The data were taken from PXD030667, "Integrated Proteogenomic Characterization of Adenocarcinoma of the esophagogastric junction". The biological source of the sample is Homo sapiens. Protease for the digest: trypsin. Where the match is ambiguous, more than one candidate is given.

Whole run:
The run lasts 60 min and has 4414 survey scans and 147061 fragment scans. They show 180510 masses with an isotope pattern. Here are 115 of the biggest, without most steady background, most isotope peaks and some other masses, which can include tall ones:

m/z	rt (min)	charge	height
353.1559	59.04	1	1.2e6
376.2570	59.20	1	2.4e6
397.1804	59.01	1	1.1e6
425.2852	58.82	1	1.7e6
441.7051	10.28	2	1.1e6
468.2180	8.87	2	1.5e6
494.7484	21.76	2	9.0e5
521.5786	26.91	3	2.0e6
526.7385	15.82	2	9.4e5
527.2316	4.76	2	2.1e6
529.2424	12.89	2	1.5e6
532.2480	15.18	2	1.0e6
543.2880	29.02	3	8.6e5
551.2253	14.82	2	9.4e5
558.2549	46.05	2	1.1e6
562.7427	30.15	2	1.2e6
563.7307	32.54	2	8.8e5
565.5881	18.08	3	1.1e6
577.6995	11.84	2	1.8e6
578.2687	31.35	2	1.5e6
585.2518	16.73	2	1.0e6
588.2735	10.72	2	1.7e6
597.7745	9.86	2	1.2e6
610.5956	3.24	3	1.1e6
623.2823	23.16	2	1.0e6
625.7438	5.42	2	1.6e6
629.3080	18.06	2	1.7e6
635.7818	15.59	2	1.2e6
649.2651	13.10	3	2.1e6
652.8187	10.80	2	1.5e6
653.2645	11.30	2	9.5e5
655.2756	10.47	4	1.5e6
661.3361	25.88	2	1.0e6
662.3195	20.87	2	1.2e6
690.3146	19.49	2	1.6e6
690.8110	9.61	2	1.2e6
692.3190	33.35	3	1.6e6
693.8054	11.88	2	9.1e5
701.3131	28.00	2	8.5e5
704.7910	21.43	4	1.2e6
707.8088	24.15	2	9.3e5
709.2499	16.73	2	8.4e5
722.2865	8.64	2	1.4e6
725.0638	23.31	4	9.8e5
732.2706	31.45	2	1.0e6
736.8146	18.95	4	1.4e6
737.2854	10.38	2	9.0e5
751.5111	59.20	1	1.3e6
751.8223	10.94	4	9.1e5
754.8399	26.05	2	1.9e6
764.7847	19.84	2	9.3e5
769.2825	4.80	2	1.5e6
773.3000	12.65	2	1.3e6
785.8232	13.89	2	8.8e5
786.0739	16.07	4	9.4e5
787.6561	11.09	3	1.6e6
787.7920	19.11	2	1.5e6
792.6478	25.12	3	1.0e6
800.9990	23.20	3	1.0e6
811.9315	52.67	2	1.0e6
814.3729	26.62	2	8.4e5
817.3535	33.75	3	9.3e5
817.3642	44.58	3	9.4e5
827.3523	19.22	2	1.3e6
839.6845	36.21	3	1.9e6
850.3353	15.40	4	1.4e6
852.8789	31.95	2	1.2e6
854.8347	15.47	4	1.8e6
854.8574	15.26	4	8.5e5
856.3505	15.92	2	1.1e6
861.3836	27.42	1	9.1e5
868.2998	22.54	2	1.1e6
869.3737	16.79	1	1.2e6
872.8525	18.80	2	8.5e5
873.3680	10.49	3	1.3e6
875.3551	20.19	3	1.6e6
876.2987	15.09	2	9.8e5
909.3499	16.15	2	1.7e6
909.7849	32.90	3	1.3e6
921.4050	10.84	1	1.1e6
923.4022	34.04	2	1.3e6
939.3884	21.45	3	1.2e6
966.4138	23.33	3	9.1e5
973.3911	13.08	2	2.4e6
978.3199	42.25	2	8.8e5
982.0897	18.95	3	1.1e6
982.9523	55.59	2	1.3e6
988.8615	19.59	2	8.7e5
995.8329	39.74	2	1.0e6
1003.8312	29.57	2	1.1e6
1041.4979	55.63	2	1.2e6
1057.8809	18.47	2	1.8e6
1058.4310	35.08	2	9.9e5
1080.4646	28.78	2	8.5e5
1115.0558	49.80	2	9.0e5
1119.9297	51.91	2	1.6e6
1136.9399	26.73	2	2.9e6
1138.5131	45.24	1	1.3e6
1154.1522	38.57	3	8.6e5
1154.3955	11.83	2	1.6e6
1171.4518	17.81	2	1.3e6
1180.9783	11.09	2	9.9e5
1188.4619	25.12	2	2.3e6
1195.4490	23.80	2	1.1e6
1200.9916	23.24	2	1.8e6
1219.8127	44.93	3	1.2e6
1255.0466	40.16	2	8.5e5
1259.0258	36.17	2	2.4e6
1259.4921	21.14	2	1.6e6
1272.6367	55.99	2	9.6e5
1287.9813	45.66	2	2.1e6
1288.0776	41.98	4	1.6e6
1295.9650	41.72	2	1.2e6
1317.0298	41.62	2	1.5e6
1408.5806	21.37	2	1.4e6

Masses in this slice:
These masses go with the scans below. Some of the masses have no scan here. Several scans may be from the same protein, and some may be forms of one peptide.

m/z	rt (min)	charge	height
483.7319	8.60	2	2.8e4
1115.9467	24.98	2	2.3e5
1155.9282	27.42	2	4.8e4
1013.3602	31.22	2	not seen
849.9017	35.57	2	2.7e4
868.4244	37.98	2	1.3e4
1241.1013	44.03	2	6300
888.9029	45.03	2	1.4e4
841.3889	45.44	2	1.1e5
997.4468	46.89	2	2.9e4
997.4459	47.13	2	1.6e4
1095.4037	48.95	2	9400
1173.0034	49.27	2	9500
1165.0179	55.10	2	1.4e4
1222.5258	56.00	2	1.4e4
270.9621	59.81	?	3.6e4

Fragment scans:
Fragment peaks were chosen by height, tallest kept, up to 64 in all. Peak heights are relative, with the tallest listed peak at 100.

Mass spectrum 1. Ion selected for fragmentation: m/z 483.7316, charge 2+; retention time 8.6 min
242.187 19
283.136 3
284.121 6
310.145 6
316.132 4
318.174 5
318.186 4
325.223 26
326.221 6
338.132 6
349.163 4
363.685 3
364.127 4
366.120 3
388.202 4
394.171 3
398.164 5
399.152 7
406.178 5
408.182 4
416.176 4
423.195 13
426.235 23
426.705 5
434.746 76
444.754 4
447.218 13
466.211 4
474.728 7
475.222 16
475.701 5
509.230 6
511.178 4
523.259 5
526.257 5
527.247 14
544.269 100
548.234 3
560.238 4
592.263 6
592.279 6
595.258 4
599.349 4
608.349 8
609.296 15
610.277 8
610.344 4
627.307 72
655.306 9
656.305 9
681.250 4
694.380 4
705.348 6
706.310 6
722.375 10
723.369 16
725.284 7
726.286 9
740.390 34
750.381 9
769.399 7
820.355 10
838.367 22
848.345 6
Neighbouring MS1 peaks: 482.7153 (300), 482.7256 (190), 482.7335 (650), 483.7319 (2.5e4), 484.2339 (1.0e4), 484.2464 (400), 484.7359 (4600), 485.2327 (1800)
What each peak is: b2+ (242.187) | internal PEG (284.121) | y3+ (318.174) | b3-H3PO4+ (325.223) | internal PEGN (398.164) | b3-NH3+ (406.178) | b3+ (423.195) | p-H3PO4++ (434.746) | y4+ (447.218) | p-H2O++ (474.728) | p-NH3++ (475.222) | y5-H2O+ (526.257) | y5-NH3+ (527.247) | y5+ (544.269) | y6-H3PO4+ (627.307) | b6+ (706.310) | b7-H3PO4+ (722.375) | y6+ (725.284) | y7-H3PO4+ (740.390) | b7+ (820.355) | y7+ (838.367)
Peptide candidates:
  KLT(ph)PEGNK [high]
From: TBC1 domain family member 2B (TBC1D2B, Q9UPU7)

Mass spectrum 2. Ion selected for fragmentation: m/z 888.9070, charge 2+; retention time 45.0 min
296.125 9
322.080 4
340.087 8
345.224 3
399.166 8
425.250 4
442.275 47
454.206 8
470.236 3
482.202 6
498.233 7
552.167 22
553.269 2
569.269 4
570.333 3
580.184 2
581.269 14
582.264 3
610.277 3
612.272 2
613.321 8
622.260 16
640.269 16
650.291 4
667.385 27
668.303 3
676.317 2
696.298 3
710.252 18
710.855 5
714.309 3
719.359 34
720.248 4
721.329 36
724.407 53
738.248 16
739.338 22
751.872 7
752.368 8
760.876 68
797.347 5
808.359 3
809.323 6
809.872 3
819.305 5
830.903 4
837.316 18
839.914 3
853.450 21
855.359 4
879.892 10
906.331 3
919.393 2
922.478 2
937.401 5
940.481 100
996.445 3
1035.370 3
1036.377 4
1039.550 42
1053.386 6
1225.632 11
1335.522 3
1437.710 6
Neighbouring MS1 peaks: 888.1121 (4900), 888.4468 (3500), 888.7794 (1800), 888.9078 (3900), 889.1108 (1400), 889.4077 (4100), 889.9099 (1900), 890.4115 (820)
What each peak is: b3-H2O+ (322.080) | b3+ (340.087) | y3+ (345.224) | internal PDW (399.166) | y4-NH3+ (425.250) | y4+ (442.275) | internal PDWV (498.233) | b5+ (552.167) | y5+ (570.333) | y11++ (613.321) | b6-H3PO4+ (640.269) | y6+ (667.385) | a6+ (710.252) | y13-NH3++ (710.855) | internal PDWVSE (714.309) | y13++ (719.359) | b6-H2O+ (720.248) | y7+ (724.407) | b6+ (738.248) | b7-H3PO4+ (739.338) | y14-H3PO4++ (760.876) | a7+ (809.323) | y14++ (809.872) | b7-H2O+ (819.305) | b7+ (837.316) | p-H3PO4++ (839.914) | y8+ (853.450) | p-H2O++ (879.892) | b8-H2O+ (906.331) | y9-H2O+ (922.478) | y9+ (940.481) | b9-H2O+ (1035.370) | b9-H2O+ M+1 (1036.377) | y10+ (1039.550) | b9+ (1053.386) | y11+ (1225.632) | b12+ (1335.522) | y13+ (1437.710)
Peptide candidates:
  AST(ph)PDWVSEGPQPGLR [high]
From: Mitotic interactor and substrate of PLK1 (MISP, Q8IVT2)

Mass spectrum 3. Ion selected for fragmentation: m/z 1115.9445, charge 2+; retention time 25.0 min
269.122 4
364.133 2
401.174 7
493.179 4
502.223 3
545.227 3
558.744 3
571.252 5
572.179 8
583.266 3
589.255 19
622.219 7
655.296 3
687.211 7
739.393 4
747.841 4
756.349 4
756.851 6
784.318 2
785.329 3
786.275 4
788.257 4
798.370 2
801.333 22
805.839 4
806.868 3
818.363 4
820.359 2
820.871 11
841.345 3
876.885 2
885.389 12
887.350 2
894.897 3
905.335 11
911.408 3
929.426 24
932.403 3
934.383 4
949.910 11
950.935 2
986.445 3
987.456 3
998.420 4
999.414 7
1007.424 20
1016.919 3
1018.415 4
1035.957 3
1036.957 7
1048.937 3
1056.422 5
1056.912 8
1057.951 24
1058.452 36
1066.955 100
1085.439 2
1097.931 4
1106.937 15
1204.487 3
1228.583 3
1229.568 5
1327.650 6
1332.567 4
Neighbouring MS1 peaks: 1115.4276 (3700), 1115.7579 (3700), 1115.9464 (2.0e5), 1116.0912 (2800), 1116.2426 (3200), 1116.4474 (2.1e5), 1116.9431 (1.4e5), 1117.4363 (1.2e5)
What each peak is: b2-NH3+ (269.122) | y3+ (364.133) | b3+ (401.174) | y4+ (493.179) | b4+ (502.223) | b5-H2O+ (571.252) | b5+ (589.255) | y5+ (622.219) | b13++ (747.841) | b14-H3PO4++ (756.349) | b14-H3PO4++ M+1 (756.851) | b7-NH3+ (784.318) | b7+ (801.333) | b15-H3PO4++ (820.871) | b16-H3PO4++ (885.389) | y8-H3PO4+ (905.335) | b8-H2O+ (911.408) | b8+ (929.426) | b16++ (934.383) | b17-H3PO4++ (949.910) | b9+ (986.445) | b9+ M+1 (987.456) | b18-H3PO4++ (1007.424) | y9-H3PO4+ (1018.415) | b18++ (1056.422) | p-H3PO4++ (1066.955) | p-H2O++ (1106.937) | y11-H3PO4+ (1204.487) | b11+ (1228.583) | b12+ (1327.650) | y12-H3PO4+ (1332.567)
Peptide candidates:
  ERDTSPDKGELVS(ph)DEEEDT [high]
From: TBC1 domain family member 2B (TBC1D2B, Q9UPU7)

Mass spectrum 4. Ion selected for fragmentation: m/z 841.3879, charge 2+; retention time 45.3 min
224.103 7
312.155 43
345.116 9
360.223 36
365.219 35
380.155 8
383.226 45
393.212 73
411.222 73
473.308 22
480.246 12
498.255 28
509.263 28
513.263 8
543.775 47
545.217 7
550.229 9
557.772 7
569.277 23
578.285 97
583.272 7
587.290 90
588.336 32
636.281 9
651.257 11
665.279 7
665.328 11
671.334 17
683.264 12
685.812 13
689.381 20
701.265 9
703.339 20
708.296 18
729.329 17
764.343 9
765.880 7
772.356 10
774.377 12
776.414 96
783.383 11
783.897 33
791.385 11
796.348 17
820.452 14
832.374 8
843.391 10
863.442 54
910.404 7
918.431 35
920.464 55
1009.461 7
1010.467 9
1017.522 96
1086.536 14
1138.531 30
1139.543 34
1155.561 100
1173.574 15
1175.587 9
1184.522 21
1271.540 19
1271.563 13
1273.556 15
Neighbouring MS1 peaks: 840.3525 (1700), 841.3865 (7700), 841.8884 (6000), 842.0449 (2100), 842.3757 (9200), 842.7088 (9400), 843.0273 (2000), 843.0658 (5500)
What each peak is: b3+ (312.155) | y3+ (360.223) | a4+ (383.226) | b4-H2O+ (393.212) | b4+ (411.222) | y4+ (473.308) | b5-H2O+ (480.246) | b5+ (498.255) | y10++ (509.263) | y11-H3PO4++ (543.775) | internal PGSSTD (545.217) | y12-H3PO4++ (587.290) | y5+ (588.336) | y12++ (636.281) | y13++ (685.812) | y6+ (689.381) | y14++ (729.329) | y7+ (776.414) | p-H2O++ (832.374) | y8+ (863.442) | y9+ (920.464) | y10+ (1017.522) | y11-H3PO4+ (1086.536) | y12-H3PO4+ (1173.574) | y11+ (1184.522) | y12+ (1271.540)
Peptide candidates:
  (pyro)-QISVSS(ph)PGSSTDINVK [high]
From: Hepatocyte nuclear factor 4-gamma (HNF4G, Q14541)

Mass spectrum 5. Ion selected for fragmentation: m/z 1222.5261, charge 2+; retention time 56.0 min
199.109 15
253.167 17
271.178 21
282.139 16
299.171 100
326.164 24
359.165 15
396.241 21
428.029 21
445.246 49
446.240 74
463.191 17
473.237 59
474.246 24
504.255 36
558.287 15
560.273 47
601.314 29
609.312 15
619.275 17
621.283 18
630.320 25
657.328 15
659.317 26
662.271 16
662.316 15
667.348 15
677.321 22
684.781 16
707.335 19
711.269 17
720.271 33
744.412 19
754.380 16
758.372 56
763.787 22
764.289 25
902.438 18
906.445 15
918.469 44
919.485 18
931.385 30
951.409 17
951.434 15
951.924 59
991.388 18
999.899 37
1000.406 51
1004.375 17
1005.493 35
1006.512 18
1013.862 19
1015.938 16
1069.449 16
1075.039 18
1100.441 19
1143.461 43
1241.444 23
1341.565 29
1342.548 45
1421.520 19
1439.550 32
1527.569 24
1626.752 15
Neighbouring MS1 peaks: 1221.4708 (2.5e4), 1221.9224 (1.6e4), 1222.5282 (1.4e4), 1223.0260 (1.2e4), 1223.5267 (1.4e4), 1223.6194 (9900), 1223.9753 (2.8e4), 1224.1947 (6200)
What each peak is: a3+ (271.178) | b3+ (299.171) | y3-NH3+ (359.165) | b4+ (446.240) | internal FPEV (473.237) | y4+ (504.255) | internal PEVFS (560.273) | y5+ (619.275) | y12-H2O++ (711.269) | y12++ (720.271) | b7-NH3+ (754.380) | y13++ (763.787) | y13++ M+1 (764.289) | b8+ (918.469) | y8-H3PO4+ (931.385) | y17-NH3++ (991.388) | y17++ (999.899) | y17++ M+1 (1000.406) | b9+ (1005.493) | y10-H3PO4+ (1143.461) | y10+ (1241.444) | y12-H3PO4+ (1341.565) | y12-H2O+ (1421.520) | y12+ (1439.550)
Peptide candidates:
  NALFPEVFSPTPDENS(ph)DQNSR [fairly high]
From: Mitotic interactor and substrate of PLK1 (MISP, Q8IVT2)

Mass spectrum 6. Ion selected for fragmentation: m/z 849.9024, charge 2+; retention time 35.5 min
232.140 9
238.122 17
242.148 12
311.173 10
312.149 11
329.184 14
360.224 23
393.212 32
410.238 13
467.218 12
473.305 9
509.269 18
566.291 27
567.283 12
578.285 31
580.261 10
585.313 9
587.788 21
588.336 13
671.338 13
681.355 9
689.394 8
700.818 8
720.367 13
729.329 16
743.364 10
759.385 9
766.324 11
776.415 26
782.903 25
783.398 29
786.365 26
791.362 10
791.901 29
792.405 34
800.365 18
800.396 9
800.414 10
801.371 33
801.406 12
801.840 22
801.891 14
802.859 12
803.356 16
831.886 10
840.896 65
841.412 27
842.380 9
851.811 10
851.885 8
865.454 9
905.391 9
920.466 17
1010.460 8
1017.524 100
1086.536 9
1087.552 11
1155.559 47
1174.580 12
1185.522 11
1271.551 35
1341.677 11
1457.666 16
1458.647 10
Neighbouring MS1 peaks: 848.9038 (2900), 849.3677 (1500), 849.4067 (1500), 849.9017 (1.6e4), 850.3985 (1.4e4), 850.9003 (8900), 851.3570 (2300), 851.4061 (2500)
Against scan 4, this peptide measures about 17.03 Da heavier. Recurring here: that scan's y5+, y6+, y7+, y9+, y10+, y10++, y12+ and y14++. Moved by the same mass: scan 4's b3+ to 329.184.
What each peak is: b2+ (242.148) | b3-H2O+ (311.173) | b3-NH3+ (312.149) | b3+ (329.184) | y3+ (360.224) | b4-H2O+ (410.238) | y4+ (473.305) | y10++ (509.269) | y5+ (588.336) | b7-H3PO4+ (681.355) | y6+ (689.394) | y14++ (729.329) | y7-NH3+ (759.385) | y7+ (776.415) | p-H2O++ (840.896) | b9-H2O+ (905.391) | y9+ (920.466) | y10+ (1017.524) | y11-H3PO4+ (1086.536) | y12+ (1271.551) | y14+ (1457.666)
Peptide candidates:
  QISVSS(ph)PGSSTDINVK [fairly high]
  QISVS(ph)SPGSSTDINVK [very low]
From: Hepatocyte nuclear factor 4-gamma (HNF4G, Q14541)

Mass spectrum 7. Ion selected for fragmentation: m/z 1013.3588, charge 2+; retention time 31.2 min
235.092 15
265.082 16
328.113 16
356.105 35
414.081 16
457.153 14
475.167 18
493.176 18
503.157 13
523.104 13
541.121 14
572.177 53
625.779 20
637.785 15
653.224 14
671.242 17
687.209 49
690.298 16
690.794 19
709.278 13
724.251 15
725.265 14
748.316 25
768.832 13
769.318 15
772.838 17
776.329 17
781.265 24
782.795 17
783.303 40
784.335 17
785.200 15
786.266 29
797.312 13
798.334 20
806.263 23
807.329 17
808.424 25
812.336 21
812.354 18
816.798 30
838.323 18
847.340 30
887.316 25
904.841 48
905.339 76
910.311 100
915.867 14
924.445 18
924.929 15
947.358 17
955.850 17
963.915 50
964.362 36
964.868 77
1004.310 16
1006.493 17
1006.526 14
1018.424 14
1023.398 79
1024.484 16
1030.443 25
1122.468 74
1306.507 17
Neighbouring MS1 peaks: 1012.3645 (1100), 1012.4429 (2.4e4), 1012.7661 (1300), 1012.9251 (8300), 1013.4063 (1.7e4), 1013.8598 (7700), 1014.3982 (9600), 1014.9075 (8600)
Against scan 3, the neutral mass is about 205.17 Da lighter. Shared peaks include that scan's y4+. Moved by the same mass: that scan's b8+ to 724.251 (b6+ here), b9+ to 781.265 (b7+ here), b11+ to 1023.398 (b9+ here), b12+ to 1122.468 (b10+ here).
What each peak is: y2+ (235.092) | y4-H2O+ (475.167) | y4+ (493.176) | internal DEEE (503.157) | b6+ (724.251) | y14-H3PO4++ (772.838) | b7+ (781.265) | b14-H3PO4++ (782.795) | y7-H3PO4+ (806.263) | b8-H3PO4+ (812.336) | b15-H2O++ (887.316) | b16-H3PO4++ (904.841) | b16-H3PO4++ M+1 (905.339) | b8+ (910.311) | y16++ (955.850) | p-H3PO4++ (964.362) | p-H3PO4++ M+1 (964.868) | y9-H3PO4+ (1018.424) | b9+ (1023.398) | b10-H3PO4+ (1024.484) | b10+ (1122.468) | b12-H3PO4+ (1306.507)
Peptide candidates:
  DTS(ph)PDKGELVS(ph)DEEEDT [medium]
  DT(ph)SPDKGELVS(ph)DEEEDT [very low]
From: TBC1 domain family member 2B (TBC1D2B, Q9UPU7)

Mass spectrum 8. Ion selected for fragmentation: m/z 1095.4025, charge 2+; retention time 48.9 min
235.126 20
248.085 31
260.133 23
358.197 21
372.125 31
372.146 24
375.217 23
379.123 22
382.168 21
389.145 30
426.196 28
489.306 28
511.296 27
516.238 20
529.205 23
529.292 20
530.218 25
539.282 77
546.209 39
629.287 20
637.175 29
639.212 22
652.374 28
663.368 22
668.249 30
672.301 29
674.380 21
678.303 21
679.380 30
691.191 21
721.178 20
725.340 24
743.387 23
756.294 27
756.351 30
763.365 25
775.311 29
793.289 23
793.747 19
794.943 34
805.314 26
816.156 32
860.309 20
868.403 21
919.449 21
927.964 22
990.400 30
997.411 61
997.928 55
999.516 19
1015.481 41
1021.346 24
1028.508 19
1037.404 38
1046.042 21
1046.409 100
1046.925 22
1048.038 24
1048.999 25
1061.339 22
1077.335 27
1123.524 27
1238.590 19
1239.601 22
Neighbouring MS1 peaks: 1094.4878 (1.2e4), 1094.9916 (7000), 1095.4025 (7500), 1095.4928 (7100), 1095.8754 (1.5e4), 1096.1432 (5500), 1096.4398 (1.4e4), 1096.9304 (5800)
What each peak is: y3-NH3+ (358.197) | y3+ (375.217) | y6+ (674.380) | y13++ (756.351) | b7+ (816.156) | y9+ (1015.481) | p-H3PO4++ (1046.409) | b10-H3PO4+ (1077.335)
Peptide candidates:
  DGS(ph)GDS(ph)HPDFPEDADIDLK [fairly high]
From: Peptidyl-prolyl cis-trans isomerase D (PPID, Q08752)

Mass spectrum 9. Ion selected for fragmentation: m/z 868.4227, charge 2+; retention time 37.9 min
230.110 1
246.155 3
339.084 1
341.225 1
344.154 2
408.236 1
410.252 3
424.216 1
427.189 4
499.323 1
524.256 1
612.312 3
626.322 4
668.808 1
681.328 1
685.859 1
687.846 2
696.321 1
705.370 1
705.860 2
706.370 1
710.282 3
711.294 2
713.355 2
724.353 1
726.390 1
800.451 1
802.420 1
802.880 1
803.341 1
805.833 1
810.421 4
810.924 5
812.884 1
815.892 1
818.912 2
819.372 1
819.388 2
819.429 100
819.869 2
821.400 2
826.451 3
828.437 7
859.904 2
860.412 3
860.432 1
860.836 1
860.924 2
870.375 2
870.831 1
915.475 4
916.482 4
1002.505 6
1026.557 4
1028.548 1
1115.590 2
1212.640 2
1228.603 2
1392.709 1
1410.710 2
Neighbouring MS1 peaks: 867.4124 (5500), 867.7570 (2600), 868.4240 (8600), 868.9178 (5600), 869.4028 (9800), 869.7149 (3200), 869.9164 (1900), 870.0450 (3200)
What each peak is: y2+ (246.155) | b3+ (341.225) | y3-NH3+ (344.154) | b4-H3PO4+ (410.252) | b6-H3PO4+ (612.312) | y6+ (626.322) | y7-NH3+ (696.321) | y14-H3PO4++ (705.860) | b6+ (710.282) | y7+ (713.355) | p-H3PO4++ (819.429) | y8+ (826.451) | p-NH3++ (859.904) | p-NH3++ M+1 (860.412) | y10+ (1026.557) | y12+ (1228.603) | b14-H3PO4+ (1392.709) | y14-H3PO4+ (1410.710)
Peptide candidates:
  RALS(ph)SDSILSPAPDAR [fairly high]
From: Mitotic interactor and substrate of PLK1 (MISP, Q8IVT2)

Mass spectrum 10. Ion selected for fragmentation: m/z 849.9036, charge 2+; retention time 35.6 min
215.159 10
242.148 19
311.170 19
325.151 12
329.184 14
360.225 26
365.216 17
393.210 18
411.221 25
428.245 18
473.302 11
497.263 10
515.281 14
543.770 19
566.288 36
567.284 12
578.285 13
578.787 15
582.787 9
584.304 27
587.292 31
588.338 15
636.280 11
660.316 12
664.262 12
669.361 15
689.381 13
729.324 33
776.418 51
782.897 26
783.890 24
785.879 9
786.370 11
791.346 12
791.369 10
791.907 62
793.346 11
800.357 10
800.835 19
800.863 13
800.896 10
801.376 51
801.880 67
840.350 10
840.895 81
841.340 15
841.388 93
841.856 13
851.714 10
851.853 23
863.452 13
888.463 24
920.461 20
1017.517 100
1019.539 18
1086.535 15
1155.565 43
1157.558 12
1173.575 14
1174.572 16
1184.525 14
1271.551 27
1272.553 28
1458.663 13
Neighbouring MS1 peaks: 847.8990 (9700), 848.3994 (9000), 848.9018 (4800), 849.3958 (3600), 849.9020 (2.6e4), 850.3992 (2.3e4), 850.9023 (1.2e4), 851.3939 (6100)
The same precursor as scan 6 and at about the same time. Recurring here: that scan's y4+, y5+, y6+, y7+, y9+, y10+, y12+ and y14++.
What each peak is: b2+ (242.148) | b3-H2O+ (311.170) | b3+ (329.184) | y3+ (360.225) | b4-NH3+ (411.221) | b4+ (428.245) | y4+ (473.302) | b5-H2O+ (497.263) | b5+ (515.281) | y11-H3PO4++ (543.770) | b6-H3PO4+ (584.304) | y12-H3PO4++ (587.292) | y5+ (588.338) | y12++ (636.280) | b6-H2O+ (664.262) | y6+ (689.381) | y14++ (729.324) | y7+ (776.418) | y15++ (785.879) | p-H3PO4++ (800.896) | p-H2O++ (840.895) | p-NH3++ (841.388) | y8+ (863.452) | y9+ (920.461) | y10+ (1017.517) | y11-H3PO4+ (1086.535) | y12-H3PO4+ (1173.575) | y12-H3PO4+ M+1 (1174.572) | y11+ (1184.525) | y12+ (1271.551) | y12+ M+1 (1272.553)
Peptide candidates:
  QISVSS(ph)PGSSTDINVK [high]
From: Hepatocyte nuclear factor 4-gamma (HNF4G, Q14541)

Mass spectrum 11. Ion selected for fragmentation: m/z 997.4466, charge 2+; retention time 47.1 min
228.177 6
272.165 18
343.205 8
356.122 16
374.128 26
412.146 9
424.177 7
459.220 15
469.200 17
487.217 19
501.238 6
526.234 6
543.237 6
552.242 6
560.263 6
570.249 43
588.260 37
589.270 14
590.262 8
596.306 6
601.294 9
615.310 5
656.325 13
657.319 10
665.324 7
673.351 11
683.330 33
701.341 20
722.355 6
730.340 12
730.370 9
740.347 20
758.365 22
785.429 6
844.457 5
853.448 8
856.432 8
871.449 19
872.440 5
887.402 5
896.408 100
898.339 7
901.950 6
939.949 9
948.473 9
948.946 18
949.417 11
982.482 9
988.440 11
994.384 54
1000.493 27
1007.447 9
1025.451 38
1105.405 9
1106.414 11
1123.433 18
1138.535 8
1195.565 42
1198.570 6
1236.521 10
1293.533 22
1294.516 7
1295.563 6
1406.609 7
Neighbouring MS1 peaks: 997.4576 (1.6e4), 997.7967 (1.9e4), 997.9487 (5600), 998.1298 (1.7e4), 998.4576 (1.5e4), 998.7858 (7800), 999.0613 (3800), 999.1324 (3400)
What each peak is: y3+ (343.205) | b5-H2O+ (356.122) | b5+ (374.128) | a6+ (459.220) | b6-H2O+ (469.200) | b6+ (487.217) | a7+ (560.263) | b7-H2O+ (570.249) | b7+ (588.260) | y5+ (601.294) | a8+ (673.351) | b8-H2O+ (683.330) | b8+ (701.341) | y6+ (730.340) | a9+ (730.370) | b9-H2O+ (740.347) | b9+ (758.365) | b10-H2O+ (853.448) | b10+ (871.449) | y8-H3PO4+ (896.408) | b11-H2O+ (982.482) | p-H2O++ (988.440) | y8+ (994.384) | b11+ (1000.493) | y9-H3PO4+ (1025.451) | y9-H2O+ (1105.405) | y9-NH3+ (1106.414) | y9+ (1123.433) | y10-H3PO4+ (1138.535) | y11-H3PO4+ (1195.565) | y10+ (1236.521) | y11+ (1293.533) | y12+ (1406.609)
Peptide candidates:
  SGGGDLTLGLEPS(ph)EEEAPR [high]
From: Receptor tyrosine-protein kinase erbB-2 (ERBB2, P04626)

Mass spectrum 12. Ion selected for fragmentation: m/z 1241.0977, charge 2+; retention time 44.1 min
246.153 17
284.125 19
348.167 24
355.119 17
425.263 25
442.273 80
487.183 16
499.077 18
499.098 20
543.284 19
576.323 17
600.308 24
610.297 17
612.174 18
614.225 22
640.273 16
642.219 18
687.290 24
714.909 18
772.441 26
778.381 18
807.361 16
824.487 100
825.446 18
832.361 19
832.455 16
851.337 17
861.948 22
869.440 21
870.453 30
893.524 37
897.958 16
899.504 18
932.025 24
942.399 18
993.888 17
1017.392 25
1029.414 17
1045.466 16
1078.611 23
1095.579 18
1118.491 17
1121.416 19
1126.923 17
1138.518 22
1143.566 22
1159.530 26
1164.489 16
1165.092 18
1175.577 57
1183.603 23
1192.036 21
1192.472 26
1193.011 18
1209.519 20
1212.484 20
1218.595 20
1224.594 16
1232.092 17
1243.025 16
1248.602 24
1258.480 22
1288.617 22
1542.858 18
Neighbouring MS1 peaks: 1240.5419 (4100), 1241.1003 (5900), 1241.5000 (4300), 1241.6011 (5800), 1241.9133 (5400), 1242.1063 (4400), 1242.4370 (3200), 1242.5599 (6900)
What each peak is: y2+ (246.153) | y4+ (442.273) | b7+ (687.290) | y8+ (824.487) | y17++ (869.440) | y9-H3PO4+ (893.524) | y18++ (897.958) | b12-H2O+ (1118.491) | y11+ (1175.577) | p-H2O++ (1232.092) | b14-H2O+ (1288.617) | y16-H3PO4+ (1542.858)
Peptide candidates:
  LSEGEGNGPPPTVAPSS(ph)PSVVPVAR [medium]
  LSEGEGNGPPPTVAPS(ph)SPSVVPVAR [very low]
From: TBC1 domain family member 2B (TBC1D2B, Q9UPU7)

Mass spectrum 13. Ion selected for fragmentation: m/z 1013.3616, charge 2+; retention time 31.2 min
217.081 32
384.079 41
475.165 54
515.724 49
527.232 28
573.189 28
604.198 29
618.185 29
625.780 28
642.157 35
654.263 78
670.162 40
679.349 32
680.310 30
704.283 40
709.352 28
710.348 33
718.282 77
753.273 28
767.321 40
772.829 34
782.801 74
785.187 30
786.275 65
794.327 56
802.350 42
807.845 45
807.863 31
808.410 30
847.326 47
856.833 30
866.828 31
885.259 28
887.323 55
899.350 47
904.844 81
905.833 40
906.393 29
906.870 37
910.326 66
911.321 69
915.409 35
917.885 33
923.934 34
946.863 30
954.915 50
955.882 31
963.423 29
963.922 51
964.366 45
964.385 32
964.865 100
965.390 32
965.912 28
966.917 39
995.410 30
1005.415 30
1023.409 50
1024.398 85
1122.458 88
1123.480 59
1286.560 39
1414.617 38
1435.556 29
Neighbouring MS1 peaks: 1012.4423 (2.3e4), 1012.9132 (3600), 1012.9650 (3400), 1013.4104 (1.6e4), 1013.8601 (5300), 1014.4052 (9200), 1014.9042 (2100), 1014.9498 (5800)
What each peak is: b2+ (217.081) | b3+ (384.079) | y4-H2O+ (475.165) | y5-H2O+ (604.198) | b13-H3PO4++ (718.282) | y14-H3PO4++ (772.829) | b14-H3PO4++ (782.801) | b15-H3PO4++ (847.326) | b15-H2O++ (887.323) | b16-H3PO4++ (904.844) | y16-H3PO4++ (906.870) | b8+ (910.326) | p-H3PO4++ (964.366) | p-H3PO4++ M+1 (964.865) | a9+ (995.410) | b9+ (1023.409) | b10+ (1122.458) | b13-H3PO4+ (1435.556)
Peptide candidates:
  DTS(ph)PDKGELVS(ph)DEEEDT [medium]
  DT(ph)SPDKGELVS(ph)DEEEDT [very low]
From: TBC1 domain family member 2B (TBC1D2B, Q9UPU7)

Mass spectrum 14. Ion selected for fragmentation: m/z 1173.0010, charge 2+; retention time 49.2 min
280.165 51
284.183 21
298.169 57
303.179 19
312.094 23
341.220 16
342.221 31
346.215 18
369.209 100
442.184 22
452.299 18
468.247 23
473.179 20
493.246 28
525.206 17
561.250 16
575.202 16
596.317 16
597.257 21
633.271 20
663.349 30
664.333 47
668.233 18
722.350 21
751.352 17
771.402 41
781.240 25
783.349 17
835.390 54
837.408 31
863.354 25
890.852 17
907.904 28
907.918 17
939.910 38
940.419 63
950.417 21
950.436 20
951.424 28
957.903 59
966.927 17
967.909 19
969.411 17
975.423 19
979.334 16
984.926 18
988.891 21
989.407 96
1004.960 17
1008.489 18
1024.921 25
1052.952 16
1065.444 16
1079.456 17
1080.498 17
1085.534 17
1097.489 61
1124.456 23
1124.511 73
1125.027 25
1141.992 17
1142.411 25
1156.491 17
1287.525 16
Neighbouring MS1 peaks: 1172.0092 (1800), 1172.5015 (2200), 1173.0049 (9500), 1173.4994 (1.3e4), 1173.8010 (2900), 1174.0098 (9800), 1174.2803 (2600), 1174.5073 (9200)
What each peak is: b3-H2O+ (280.165) | b3+ (298.169) | y4+ (346.215) | b4+ (369.209) | y5+ (493.246) | y7+ (663.349) | b7-H2O+ (664.333) | y17-H3PO4++ (783.349) | y9+ (835.390) | y20-H3PO4++ (939.910) | y20-H3PO4++ M+1 (940.419) | y10+ (950.417) | y21-H3PO4++ (975.423) | y20++ (988.891) | y11-H2O+ (1079.456) | y23-H3PO4++ (1080.498) | y11+ (1097.489)
Peptide candidates:
  SPLAPSEGAGS(ph)DVFDGDLGM(ox)GAAK [low]
  SPLAPS(ph)EGAGSDVFDGDLGM(ox)GAAK [very low]
From: Receptor tyrosine-protein kinase erbB-2 (ERBB2, P04626)

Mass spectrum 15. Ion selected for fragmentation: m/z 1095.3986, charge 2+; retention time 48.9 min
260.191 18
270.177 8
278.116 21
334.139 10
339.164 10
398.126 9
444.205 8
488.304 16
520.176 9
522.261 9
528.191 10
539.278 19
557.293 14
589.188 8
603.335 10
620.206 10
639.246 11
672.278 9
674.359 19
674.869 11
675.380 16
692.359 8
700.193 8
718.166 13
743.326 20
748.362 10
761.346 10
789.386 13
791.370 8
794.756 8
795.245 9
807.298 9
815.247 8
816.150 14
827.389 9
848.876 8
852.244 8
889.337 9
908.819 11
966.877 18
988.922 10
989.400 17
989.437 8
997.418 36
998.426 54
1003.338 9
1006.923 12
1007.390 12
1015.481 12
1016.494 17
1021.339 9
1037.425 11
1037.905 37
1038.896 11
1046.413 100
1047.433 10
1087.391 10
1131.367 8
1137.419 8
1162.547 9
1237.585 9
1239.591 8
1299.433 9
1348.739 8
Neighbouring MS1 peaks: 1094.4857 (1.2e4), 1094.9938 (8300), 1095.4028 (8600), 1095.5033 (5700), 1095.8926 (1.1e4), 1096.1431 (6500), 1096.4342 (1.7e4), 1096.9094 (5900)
What each peak is: y2+ (260.191) | y4+ (488.304) | internal PEDAD (528.191) | y5+ (603.335) | y6+ (674.359) | b7-H3PO4+ (718.166) | y7+ (789.386) | b8-H3PO4+ (815.247) | b7+ (816.150) | y9+ (1015.481) | p-H3PO4++ (1046.413) | y10+ (1162.547)
Peptide candidates:
  DGS(ph)GDS(ph)HPDFPEDADIDLK [high]
From: Peptidyl-prolyl cis-trans isomerase D (PPID, Q08752)

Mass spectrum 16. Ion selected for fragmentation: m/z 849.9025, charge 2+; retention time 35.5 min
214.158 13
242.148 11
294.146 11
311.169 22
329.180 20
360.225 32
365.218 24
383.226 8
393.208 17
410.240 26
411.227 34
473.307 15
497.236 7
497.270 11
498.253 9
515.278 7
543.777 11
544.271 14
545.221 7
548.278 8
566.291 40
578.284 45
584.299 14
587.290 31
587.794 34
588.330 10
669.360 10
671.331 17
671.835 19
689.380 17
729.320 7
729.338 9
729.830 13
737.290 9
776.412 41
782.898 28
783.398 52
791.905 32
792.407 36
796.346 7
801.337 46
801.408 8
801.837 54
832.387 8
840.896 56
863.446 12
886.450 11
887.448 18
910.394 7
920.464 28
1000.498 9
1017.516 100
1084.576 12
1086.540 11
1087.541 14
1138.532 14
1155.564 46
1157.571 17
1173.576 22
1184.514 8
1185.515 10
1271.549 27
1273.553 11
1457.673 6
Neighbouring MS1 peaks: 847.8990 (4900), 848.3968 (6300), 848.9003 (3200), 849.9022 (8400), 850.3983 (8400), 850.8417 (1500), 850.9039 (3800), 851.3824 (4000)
Same precursor as scan 6 and at about the same time. Recurring here: that scan's y5+, y6+, y7+, y9+, y10+, y12+, y14+ and y14++.
What each peak is: a2+ (214.158) | b2+ (242.148) | b3-H2O+ (311.169) | b3+ (329.180) | y3+ (360.225) | b4-H2O+ (410.240) | b4-NH3+ (411.227) | y4+ (473.307) | b5-H2O+ (497.270) | b5-NH3+ (498.253) | b5+ (515.278) | y11-H3PO4++ (543.777) | internal PGSSTD (545.221) | b6-H3PO4+ (584.299) | y12-H3PO4++ (587.290) | y12-H3PO4++ M+1 (587.794) | y5+ (588.330) | y6+ (689.380) | y14++ (729.338) | y7+ (776.412) | p-H2O++ (840.896) | y8+ (863.446) | y9+ (920.464) | y10-NH3+ (1000.498) | y10+ (1017.516) | y11-H3PO4+ (1086.540) | y11-H3PO4+ M+1 (1087.541) | y12-H3PO4+ (1173.576) | y11+ (1184.514) | y11+ M+1 (1185.515) | y12+ (1271.549) | y14+ (1457.673)
Peptide candidates:
  QISVSS(ph)PGSSTDINVK [high]
From: Hepatocyte nuclear factor 4-gamma (HNF4G, Q14541)

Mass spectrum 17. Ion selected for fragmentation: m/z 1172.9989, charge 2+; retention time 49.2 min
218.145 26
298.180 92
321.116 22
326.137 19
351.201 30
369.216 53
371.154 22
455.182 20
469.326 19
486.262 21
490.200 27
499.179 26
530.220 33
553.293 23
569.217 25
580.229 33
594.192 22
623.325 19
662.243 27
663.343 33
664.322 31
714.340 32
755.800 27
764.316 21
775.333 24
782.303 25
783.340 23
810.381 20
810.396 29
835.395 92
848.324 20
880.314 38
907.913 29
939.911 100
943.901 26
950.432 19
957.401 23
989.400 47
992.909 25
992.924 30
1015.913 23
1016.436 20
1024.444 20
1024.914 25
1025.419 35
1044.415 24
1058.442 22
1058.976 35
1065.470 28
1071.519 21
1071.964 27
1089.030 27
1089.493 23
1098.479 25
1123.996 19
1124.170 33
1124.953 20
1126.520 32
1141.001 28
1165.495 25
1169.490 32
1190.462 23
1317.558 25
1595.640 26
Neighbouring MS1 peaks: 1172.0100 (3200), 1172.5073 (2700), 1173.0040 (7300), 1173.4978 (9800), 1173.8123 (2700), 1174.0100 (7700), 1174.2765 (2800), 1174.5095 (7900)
What each peak is: b3+ (298.180) | b4-H2O+ (351.201) | b4+ (369.216) | internal PSEG (371.154) | y6-CH4SO+ (486.262) | b6+ (553.293) | y7+ (663.343) | b7-H2O+ (664.322) | y17-H3PO4++ (783.340) | b9+ (810.396) | y9+ (835.395) | y20-H3PO4++ (939.911) | y10+ (950.432) | y21-NH3++ (1015.913) | y22-H2O++ (1071.964) | p-H3PO4++ (1123.996) | p-CH4SO++ (1141.001)
Peptide candidates:
  SPLAPSEGAGS(ph)DVFDGDLGM(ox)GAAK [fairly high]
From: Receptor tyrosine-protein kinase erbB-2 (ERBB2, P04626)

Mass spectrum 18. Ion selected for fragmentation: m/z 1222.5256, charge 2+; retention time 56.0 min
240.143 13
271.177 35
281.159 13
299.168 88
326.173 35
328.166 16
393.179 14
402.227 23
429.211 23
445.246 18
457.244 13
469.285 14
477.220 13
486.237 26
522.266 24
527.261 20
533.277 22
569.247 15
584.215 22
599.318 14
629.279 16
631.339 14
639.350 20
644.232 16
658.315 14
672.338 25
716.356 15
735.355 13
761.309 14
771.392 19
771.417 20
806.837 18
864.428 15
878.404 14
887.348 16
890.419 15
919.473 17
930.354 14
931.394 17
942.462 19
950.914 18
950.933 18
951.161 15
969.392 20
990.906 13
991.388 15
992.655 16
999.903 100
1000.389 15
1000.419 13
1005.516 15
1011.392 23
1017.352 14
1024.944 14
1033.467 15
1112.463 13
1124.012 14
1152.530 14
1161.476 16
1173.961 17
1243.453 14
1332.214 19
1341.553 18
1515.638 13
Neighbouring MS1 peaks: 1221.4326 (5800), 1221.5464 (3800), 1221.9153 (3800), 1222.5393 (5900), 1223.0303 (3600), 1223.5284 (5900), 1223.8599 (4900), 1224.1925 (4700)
The same precursor as scan 5 and at about the same time. A modification may sit on another residue here, which would move the fragments between the two sites. The peaks in common include that scan's b3+, b9+ and y17++.
What each peak is: a3+ (271.177) | b3-H2O+ (281.159) | b3+ (299.168) | b4-NH3+ (429.211) | y4-H3PO4+ (486.237) | y4+ (584.215) | b6+ (672.338) | b7+ (771.392) | y8-H3PO4+ (931.394) | y17-H3PO4++ (950.914) | y17-H2O++ (990.906) | y17-NH3++ (991.388) | y17++ (999.903) | b9+ (1005.516) | y12-H3PO4+ (1341.553)
Peptide candidates:
  NALFPEVFSPTPDENSDQNS(ph)R [fairly high]
From: Mitotic interactor and substrate of PLK1 (MISP, Q8IVT2)

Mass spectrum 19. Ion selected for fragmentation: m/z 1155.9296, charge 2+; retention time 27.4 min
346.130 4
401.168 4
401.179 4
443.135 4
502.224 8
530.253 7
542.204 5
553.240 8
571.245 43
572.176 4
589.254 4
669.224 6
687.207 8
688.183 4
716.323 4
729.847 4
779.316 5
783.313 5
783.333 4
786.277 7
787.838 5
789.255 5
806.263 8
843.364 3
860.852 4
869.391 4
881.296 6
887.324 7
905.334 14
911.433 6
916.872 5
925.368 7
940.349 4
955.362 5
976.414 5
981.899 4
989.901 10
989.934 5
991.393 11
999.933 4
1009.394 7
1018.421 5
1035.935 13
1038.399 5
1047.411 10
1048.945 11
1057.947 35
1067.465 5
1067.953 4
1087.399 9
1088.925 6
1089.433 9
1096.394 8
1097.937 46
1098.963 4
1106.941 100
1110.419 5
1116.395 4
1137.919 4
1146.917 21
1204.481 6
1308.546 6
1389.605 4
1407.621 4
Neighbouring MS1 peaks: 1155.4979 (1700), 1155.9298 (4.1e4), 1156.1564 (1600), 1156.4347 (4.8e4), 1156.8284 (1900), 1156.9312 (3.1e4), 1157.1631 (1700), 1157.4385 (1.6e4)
Against scan 3, this peptide measures about 79.97 Da heavier. The peaks in common include scan 3's b3+ and b4+. Shifted by that mass: that scan's b5+ to 669.224, b7+ to 881.296, b8+ to 1009.394, b11+ to 1308.546, b12+ to 1407.621.
What each peak is: y3-H2O+ (346.130) | b3+ (401.179) | b4+ (502.224) | b5-H3PO4+ (571.245) | b5+ (669.224) | b7-H3PO4+ (783.333) | y7-H3PO4+ (806.263) | b15-H3PO4++ (860.852) | b7+ (881.296) | y15++ (905.334) | b8-H3PO4+ (911.433) | b16-H3PO4++ (925.368) | b17-H3PO4++ (989.901) | b8-H2O+ (991.393) | b8+ (1009.394) | y9-H3PO4+ (1018.421) | b18-H3PO4++ (1047.411) | b18-H2O++ (1087.399) | b18++ (1096.394) | p-H3PO4++ (1106.941) | y9+ (1116.395) | p-H2O++ (1146.917) | y11-H3PO4+ (1204.481) | b11+ (1308.546) | b12-H2O+ (1389.605) | b12+ (1407.621)
Peptide candidates:
  ERDTS(ph)PDKGELVS(ph)DEEEDT [fairly high]
From: TBC1 domain family member 2B (TBC1D2B, Q9UPU7)

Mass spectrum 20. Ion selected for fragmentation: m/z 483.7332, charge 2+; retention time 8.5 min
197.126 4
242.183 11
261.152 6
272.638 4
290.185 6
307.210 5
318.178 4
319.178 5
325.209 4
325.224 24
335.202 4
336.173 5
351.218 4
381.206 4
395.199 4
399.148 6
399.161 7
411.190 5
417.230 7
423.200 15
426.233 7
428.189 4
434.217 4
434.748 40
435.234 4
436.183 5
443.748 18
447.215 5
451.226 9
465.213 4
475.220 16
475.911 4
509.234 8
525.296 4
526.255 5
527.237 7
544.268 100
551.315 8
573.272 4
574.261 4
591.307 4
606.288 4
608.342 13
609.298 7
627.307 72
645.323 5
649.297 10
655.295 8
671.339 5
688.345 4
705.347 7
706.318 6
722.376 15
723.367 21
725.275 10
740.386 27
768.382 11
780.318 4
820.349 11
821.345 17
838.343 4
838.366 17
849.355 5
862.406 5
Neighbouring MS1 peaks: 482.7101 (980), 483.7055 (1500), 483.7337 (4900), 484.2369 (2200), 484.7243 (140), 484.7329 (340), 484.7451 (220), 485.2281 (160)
The same precursor as scan 1 and at about the same time. Recurring here: that scan's b3+, b6+, b7+, y3+, y4+, y5+, y6+ and y7+.
What each peak is: b2+ (242.183) | y2+ (261.152) | y5++ (272.638) | y3+ (318.178) | b3-H3PO4+ (325.224) | a3+ (395.199) | b3+ (423.200) | p-H3PO4++ (434.748) | y4+ (447.215) | p-NH3++ (475.220) | y5-H2O+ (526.255) | y5-NH3+ (527.237) | y5+ (544.268) | b5-H3PO4+ (551.315) | b6-H3PO4+ (608.342) | y6-H3PO4+ (627.307) | b5+ (649.297) | b6+ (706.318) | b7-H3PO4+ (722.376) | y6+ (725.275) | y7-H3PO4+ (740.386) | b7+ (820.349) | y7-NH3+ (821.345) | y7+ (838.366)
Peptide candidates:
  KLT(ph)PEGNK [high]
From: TBC1 domain family member 2B (TBC1D2B, Q9UPU7)

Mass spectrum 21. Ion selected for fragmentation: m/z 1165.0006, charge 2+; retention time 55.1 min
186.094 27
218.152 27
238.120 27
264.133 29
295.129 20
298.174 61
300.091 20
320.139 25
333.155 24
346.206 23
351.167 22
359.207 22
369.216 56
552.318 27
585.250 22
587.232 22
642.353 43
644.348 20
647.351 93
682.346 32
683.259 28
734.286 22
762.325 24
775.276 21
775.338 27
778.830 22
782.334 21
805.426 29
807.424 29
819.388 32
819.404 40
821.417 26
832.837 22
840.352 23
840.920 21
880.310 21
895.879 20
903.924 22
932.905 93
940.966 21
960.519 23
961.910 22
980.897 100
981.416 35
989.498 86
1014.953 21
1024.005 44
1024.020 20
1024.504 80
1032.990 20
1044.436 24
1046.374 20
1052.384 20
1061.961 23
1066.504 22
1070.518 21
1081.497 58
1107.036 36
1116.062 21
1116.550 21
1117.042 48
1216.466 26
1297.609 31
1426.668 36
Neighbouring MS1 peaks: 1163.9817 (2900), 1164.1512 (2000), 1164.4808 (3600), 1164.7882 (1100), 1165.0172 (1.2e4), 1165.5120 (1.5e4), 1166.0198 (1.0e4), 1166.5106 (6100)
Compared with scan 17, the neutral mass is about 16.00 Da lighter. Recurring here: scan 17's b3+ and b4+. Moved by the same mass: that scan's y7+ to 647.351, y9+ to 819.404.
What each peak is: y2+ (218.152) | b3+ (298.174) | y4+ (346.206) | b4+ (369.216) | y7+ (647.351) | b7+ (682.346) | y17-H3PO4++ (775.338) | y9+ (819.404) | y20++ (980.897) | y11+ (1081.497) | b14-H3PO4+ (1297.609)
Peptide candidates:
  SPLAPSEGAGS(ph)DVFDGDLGMGAAK [medium]
  SPLAPS(ph)EGAGSDVFDGDLGMGAAK [very low]
From: Receptor tyrosine-protein kinase erbB-2 (ERBB2, P04626)

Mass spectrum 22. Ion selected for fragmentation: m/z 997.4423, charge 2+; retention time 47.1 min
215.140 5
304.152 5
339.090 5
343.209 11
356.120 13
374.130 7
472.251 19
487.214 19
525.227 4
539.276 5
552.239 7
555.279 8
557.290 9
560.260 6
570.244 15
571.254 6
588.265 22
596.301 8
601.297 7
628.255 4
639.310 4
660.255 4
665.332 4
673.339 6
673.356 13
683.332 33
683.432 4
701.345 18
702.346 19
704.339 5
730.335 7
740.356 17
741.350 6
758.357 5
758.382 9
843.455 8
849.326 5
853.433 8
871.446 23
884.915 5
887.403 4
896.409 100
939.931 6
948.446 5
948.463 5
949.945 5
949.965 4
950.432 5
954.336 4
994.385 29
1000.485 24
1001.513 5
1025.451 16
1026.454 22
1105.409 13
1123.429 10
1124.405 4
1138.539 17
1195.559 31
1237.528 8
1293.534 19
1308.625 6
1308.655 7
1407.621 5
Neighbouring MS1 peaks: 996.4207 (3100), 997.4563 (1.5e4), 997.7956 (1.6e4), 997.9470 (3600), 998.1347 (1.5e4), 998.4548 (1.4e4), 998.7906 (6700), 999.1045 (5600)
Same precursor as scan 11 and at about the same time. Shared peaks include scan 11's b10+, b11+, y3+, y5+, y6+, y8+, y9+ and y11+.
What each peak is: internal LT (215.140) | y3+ (343.209) | b5-H2O+ (356.120) | b5+ (374.130) | y4+ (472.251) | b6+ (487.214) | b7+ (588.265) | y5+ (601.297) | b8-H2O+ (683.332) | b8+ (701.345) | y6+ (730.335) | b9-H2O+ (740.356) | a10+ (843.455) | b10-H2O+ (853.433) | b10+ (871.446) | y8-H3PO4+ (896.409) | p-H3PO4++ (948.446) | y8+ (994.385) | b11+ (1000.485) | y9-H3PO4+ (1025.451) | y9-H2O+ (1105.409) | y9+ (1123.429) | y10-H3PO4+ (1138.539) | y11-H3PO4+ (1195.559) | y11+ (1293.534)
Peptide candidates:
  SGGGDLTLGLEPS(ph)EEEAPR [high]
From: Receptor tyrosine-protein kinase erbB-2 (ERBB2, P04626)

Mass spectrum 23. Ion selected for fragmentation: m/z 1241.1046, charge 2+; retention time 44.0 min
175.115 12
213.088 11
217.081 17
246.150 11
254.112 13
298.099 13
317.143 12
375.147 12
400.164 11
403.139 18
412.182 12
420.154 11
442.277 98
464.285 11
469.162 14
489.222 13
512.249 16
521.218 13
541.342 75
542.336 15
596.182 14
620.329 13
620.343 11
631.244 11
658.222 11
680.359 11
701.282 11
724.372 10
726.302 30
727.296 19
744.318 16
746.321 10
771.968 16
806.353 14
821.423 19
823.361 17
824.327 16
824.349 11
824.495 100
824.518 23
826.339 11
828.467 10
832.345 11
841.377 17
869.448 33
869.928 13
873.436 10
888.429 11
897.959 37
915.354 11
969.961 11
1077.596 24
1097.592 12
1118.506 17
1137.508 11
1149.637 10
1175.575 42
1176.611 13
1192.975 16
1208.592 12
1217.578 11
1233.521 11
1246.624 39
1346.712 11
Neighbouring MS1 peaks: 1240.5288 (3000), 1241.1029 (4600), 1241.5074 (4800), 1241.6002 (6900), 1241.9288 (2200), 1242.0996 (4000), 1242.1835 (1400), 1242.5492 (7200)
What each peak is: internal SE (217.081) | y4+ (442.277) | y5+ (541.342) | b8-H2O+ (726.302) | b8-NH3+ (727.296) | b8+ (744.318) | b9-H2O+ (823.361) | b9-NH3+ (824.349) | y8+ (824.495) | b9+ (841.377) | y17++ (869.448) | y18++ (897.959) | y11-H3PO4+ (1077.596) | b12-H2O+ (1118.506) | y11+ (1175.575) | b13-H2O+ (1217.578) | y12+ (1246.624)
Peptide candidates:
  LSEGEGNGPPPTVAPSS(ph)PSVVPVAR [medium]
  LSEGEGNGPPPTVAPS(ph)SPSVVPVAR [very low]
From: TBC1 domain family member 2B (TBC1D2B, Q9UPU7)

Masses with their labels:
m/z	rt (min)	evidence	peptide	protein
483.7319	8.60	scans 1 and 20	KLT(ph)PEGNK	TBC1D2B
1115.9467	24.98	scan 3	ERDTSPDKGELVS(ph)DEEEDT	TBC1D2B
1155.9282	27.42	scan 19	ERDTS(ph)PDKGELVS(ph)DEEEDT	TBC1D2B
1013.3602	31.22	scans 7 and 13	DTS(ph)PDKGELVS(ph)DEEEDT (site uncertain)	TBC1D2B
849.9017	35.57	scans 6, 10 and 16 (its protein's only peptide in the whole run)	QISVSS(ph)PGSSTDINVK	HNF4G (rests on one peptide)
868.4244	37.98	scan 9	RALS(ph)SDSILSPAPDAR	MISP
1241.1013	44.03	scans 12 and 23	LSEGEGNGPPPTVAPSS(ph)PSVVPVAR (site uncertain)	TBC1D2B
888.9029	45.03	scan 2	AST(ph)PDWVSEGPQPGLR	MISP
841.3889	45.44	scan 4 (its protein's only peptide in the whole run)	(pyro)-QISVSS(ph)PGSSTDINVK	HNF4G (rests on one peptide)
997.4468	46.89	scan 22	SGGGDLTLGLEPS(ph)EEEAPR	ERBB2
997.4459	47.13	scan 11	SGGGDLTLGLEPS(ph)EEEAPR	ERBB2
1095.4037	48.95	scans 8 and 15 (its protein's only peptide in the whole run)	DGS(ph)GDS(ph)HPDFPEDADIDLK	PPID (rests on one peptide)
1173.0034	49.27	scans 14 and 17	SPLAPSEGAGS(ph)DVFDGDLGM(ox)GAAK	ERBB2
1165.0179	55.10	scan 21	SPLAPSEGAGS(ph)DVFDGDLGMGAAK (site uncertain)	ERBB2
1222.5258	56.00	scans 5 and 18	NALFPEVFSPTPDENS(ph)DQNSR	MISP
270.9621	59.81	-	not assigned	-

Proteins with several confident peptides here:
- Scans 1, 3, 7, 12, 13, 19, 20 and 23: 4 peptides of TBC1 domain family member 2B (TBC1D2B, Q9UPU7). These scans cover residues 275-282, 457-481 and 945-963 of its 963 residues.
- Scans 2, 5, 9 and 18: 3 peptides of Mitotic interactor and substrate of PLK1 (MISP, Q8IVT2). These scans cover residues 375-406 and 567-587 of its 679 residues.
- Scans 11, 14, 17, 21 and 22: 2 peptides of Receptor tyrosine-protein kinase erbB-2 (ERBB2, P04626). These scans cover residues 1054-1096 of its 1255 residues.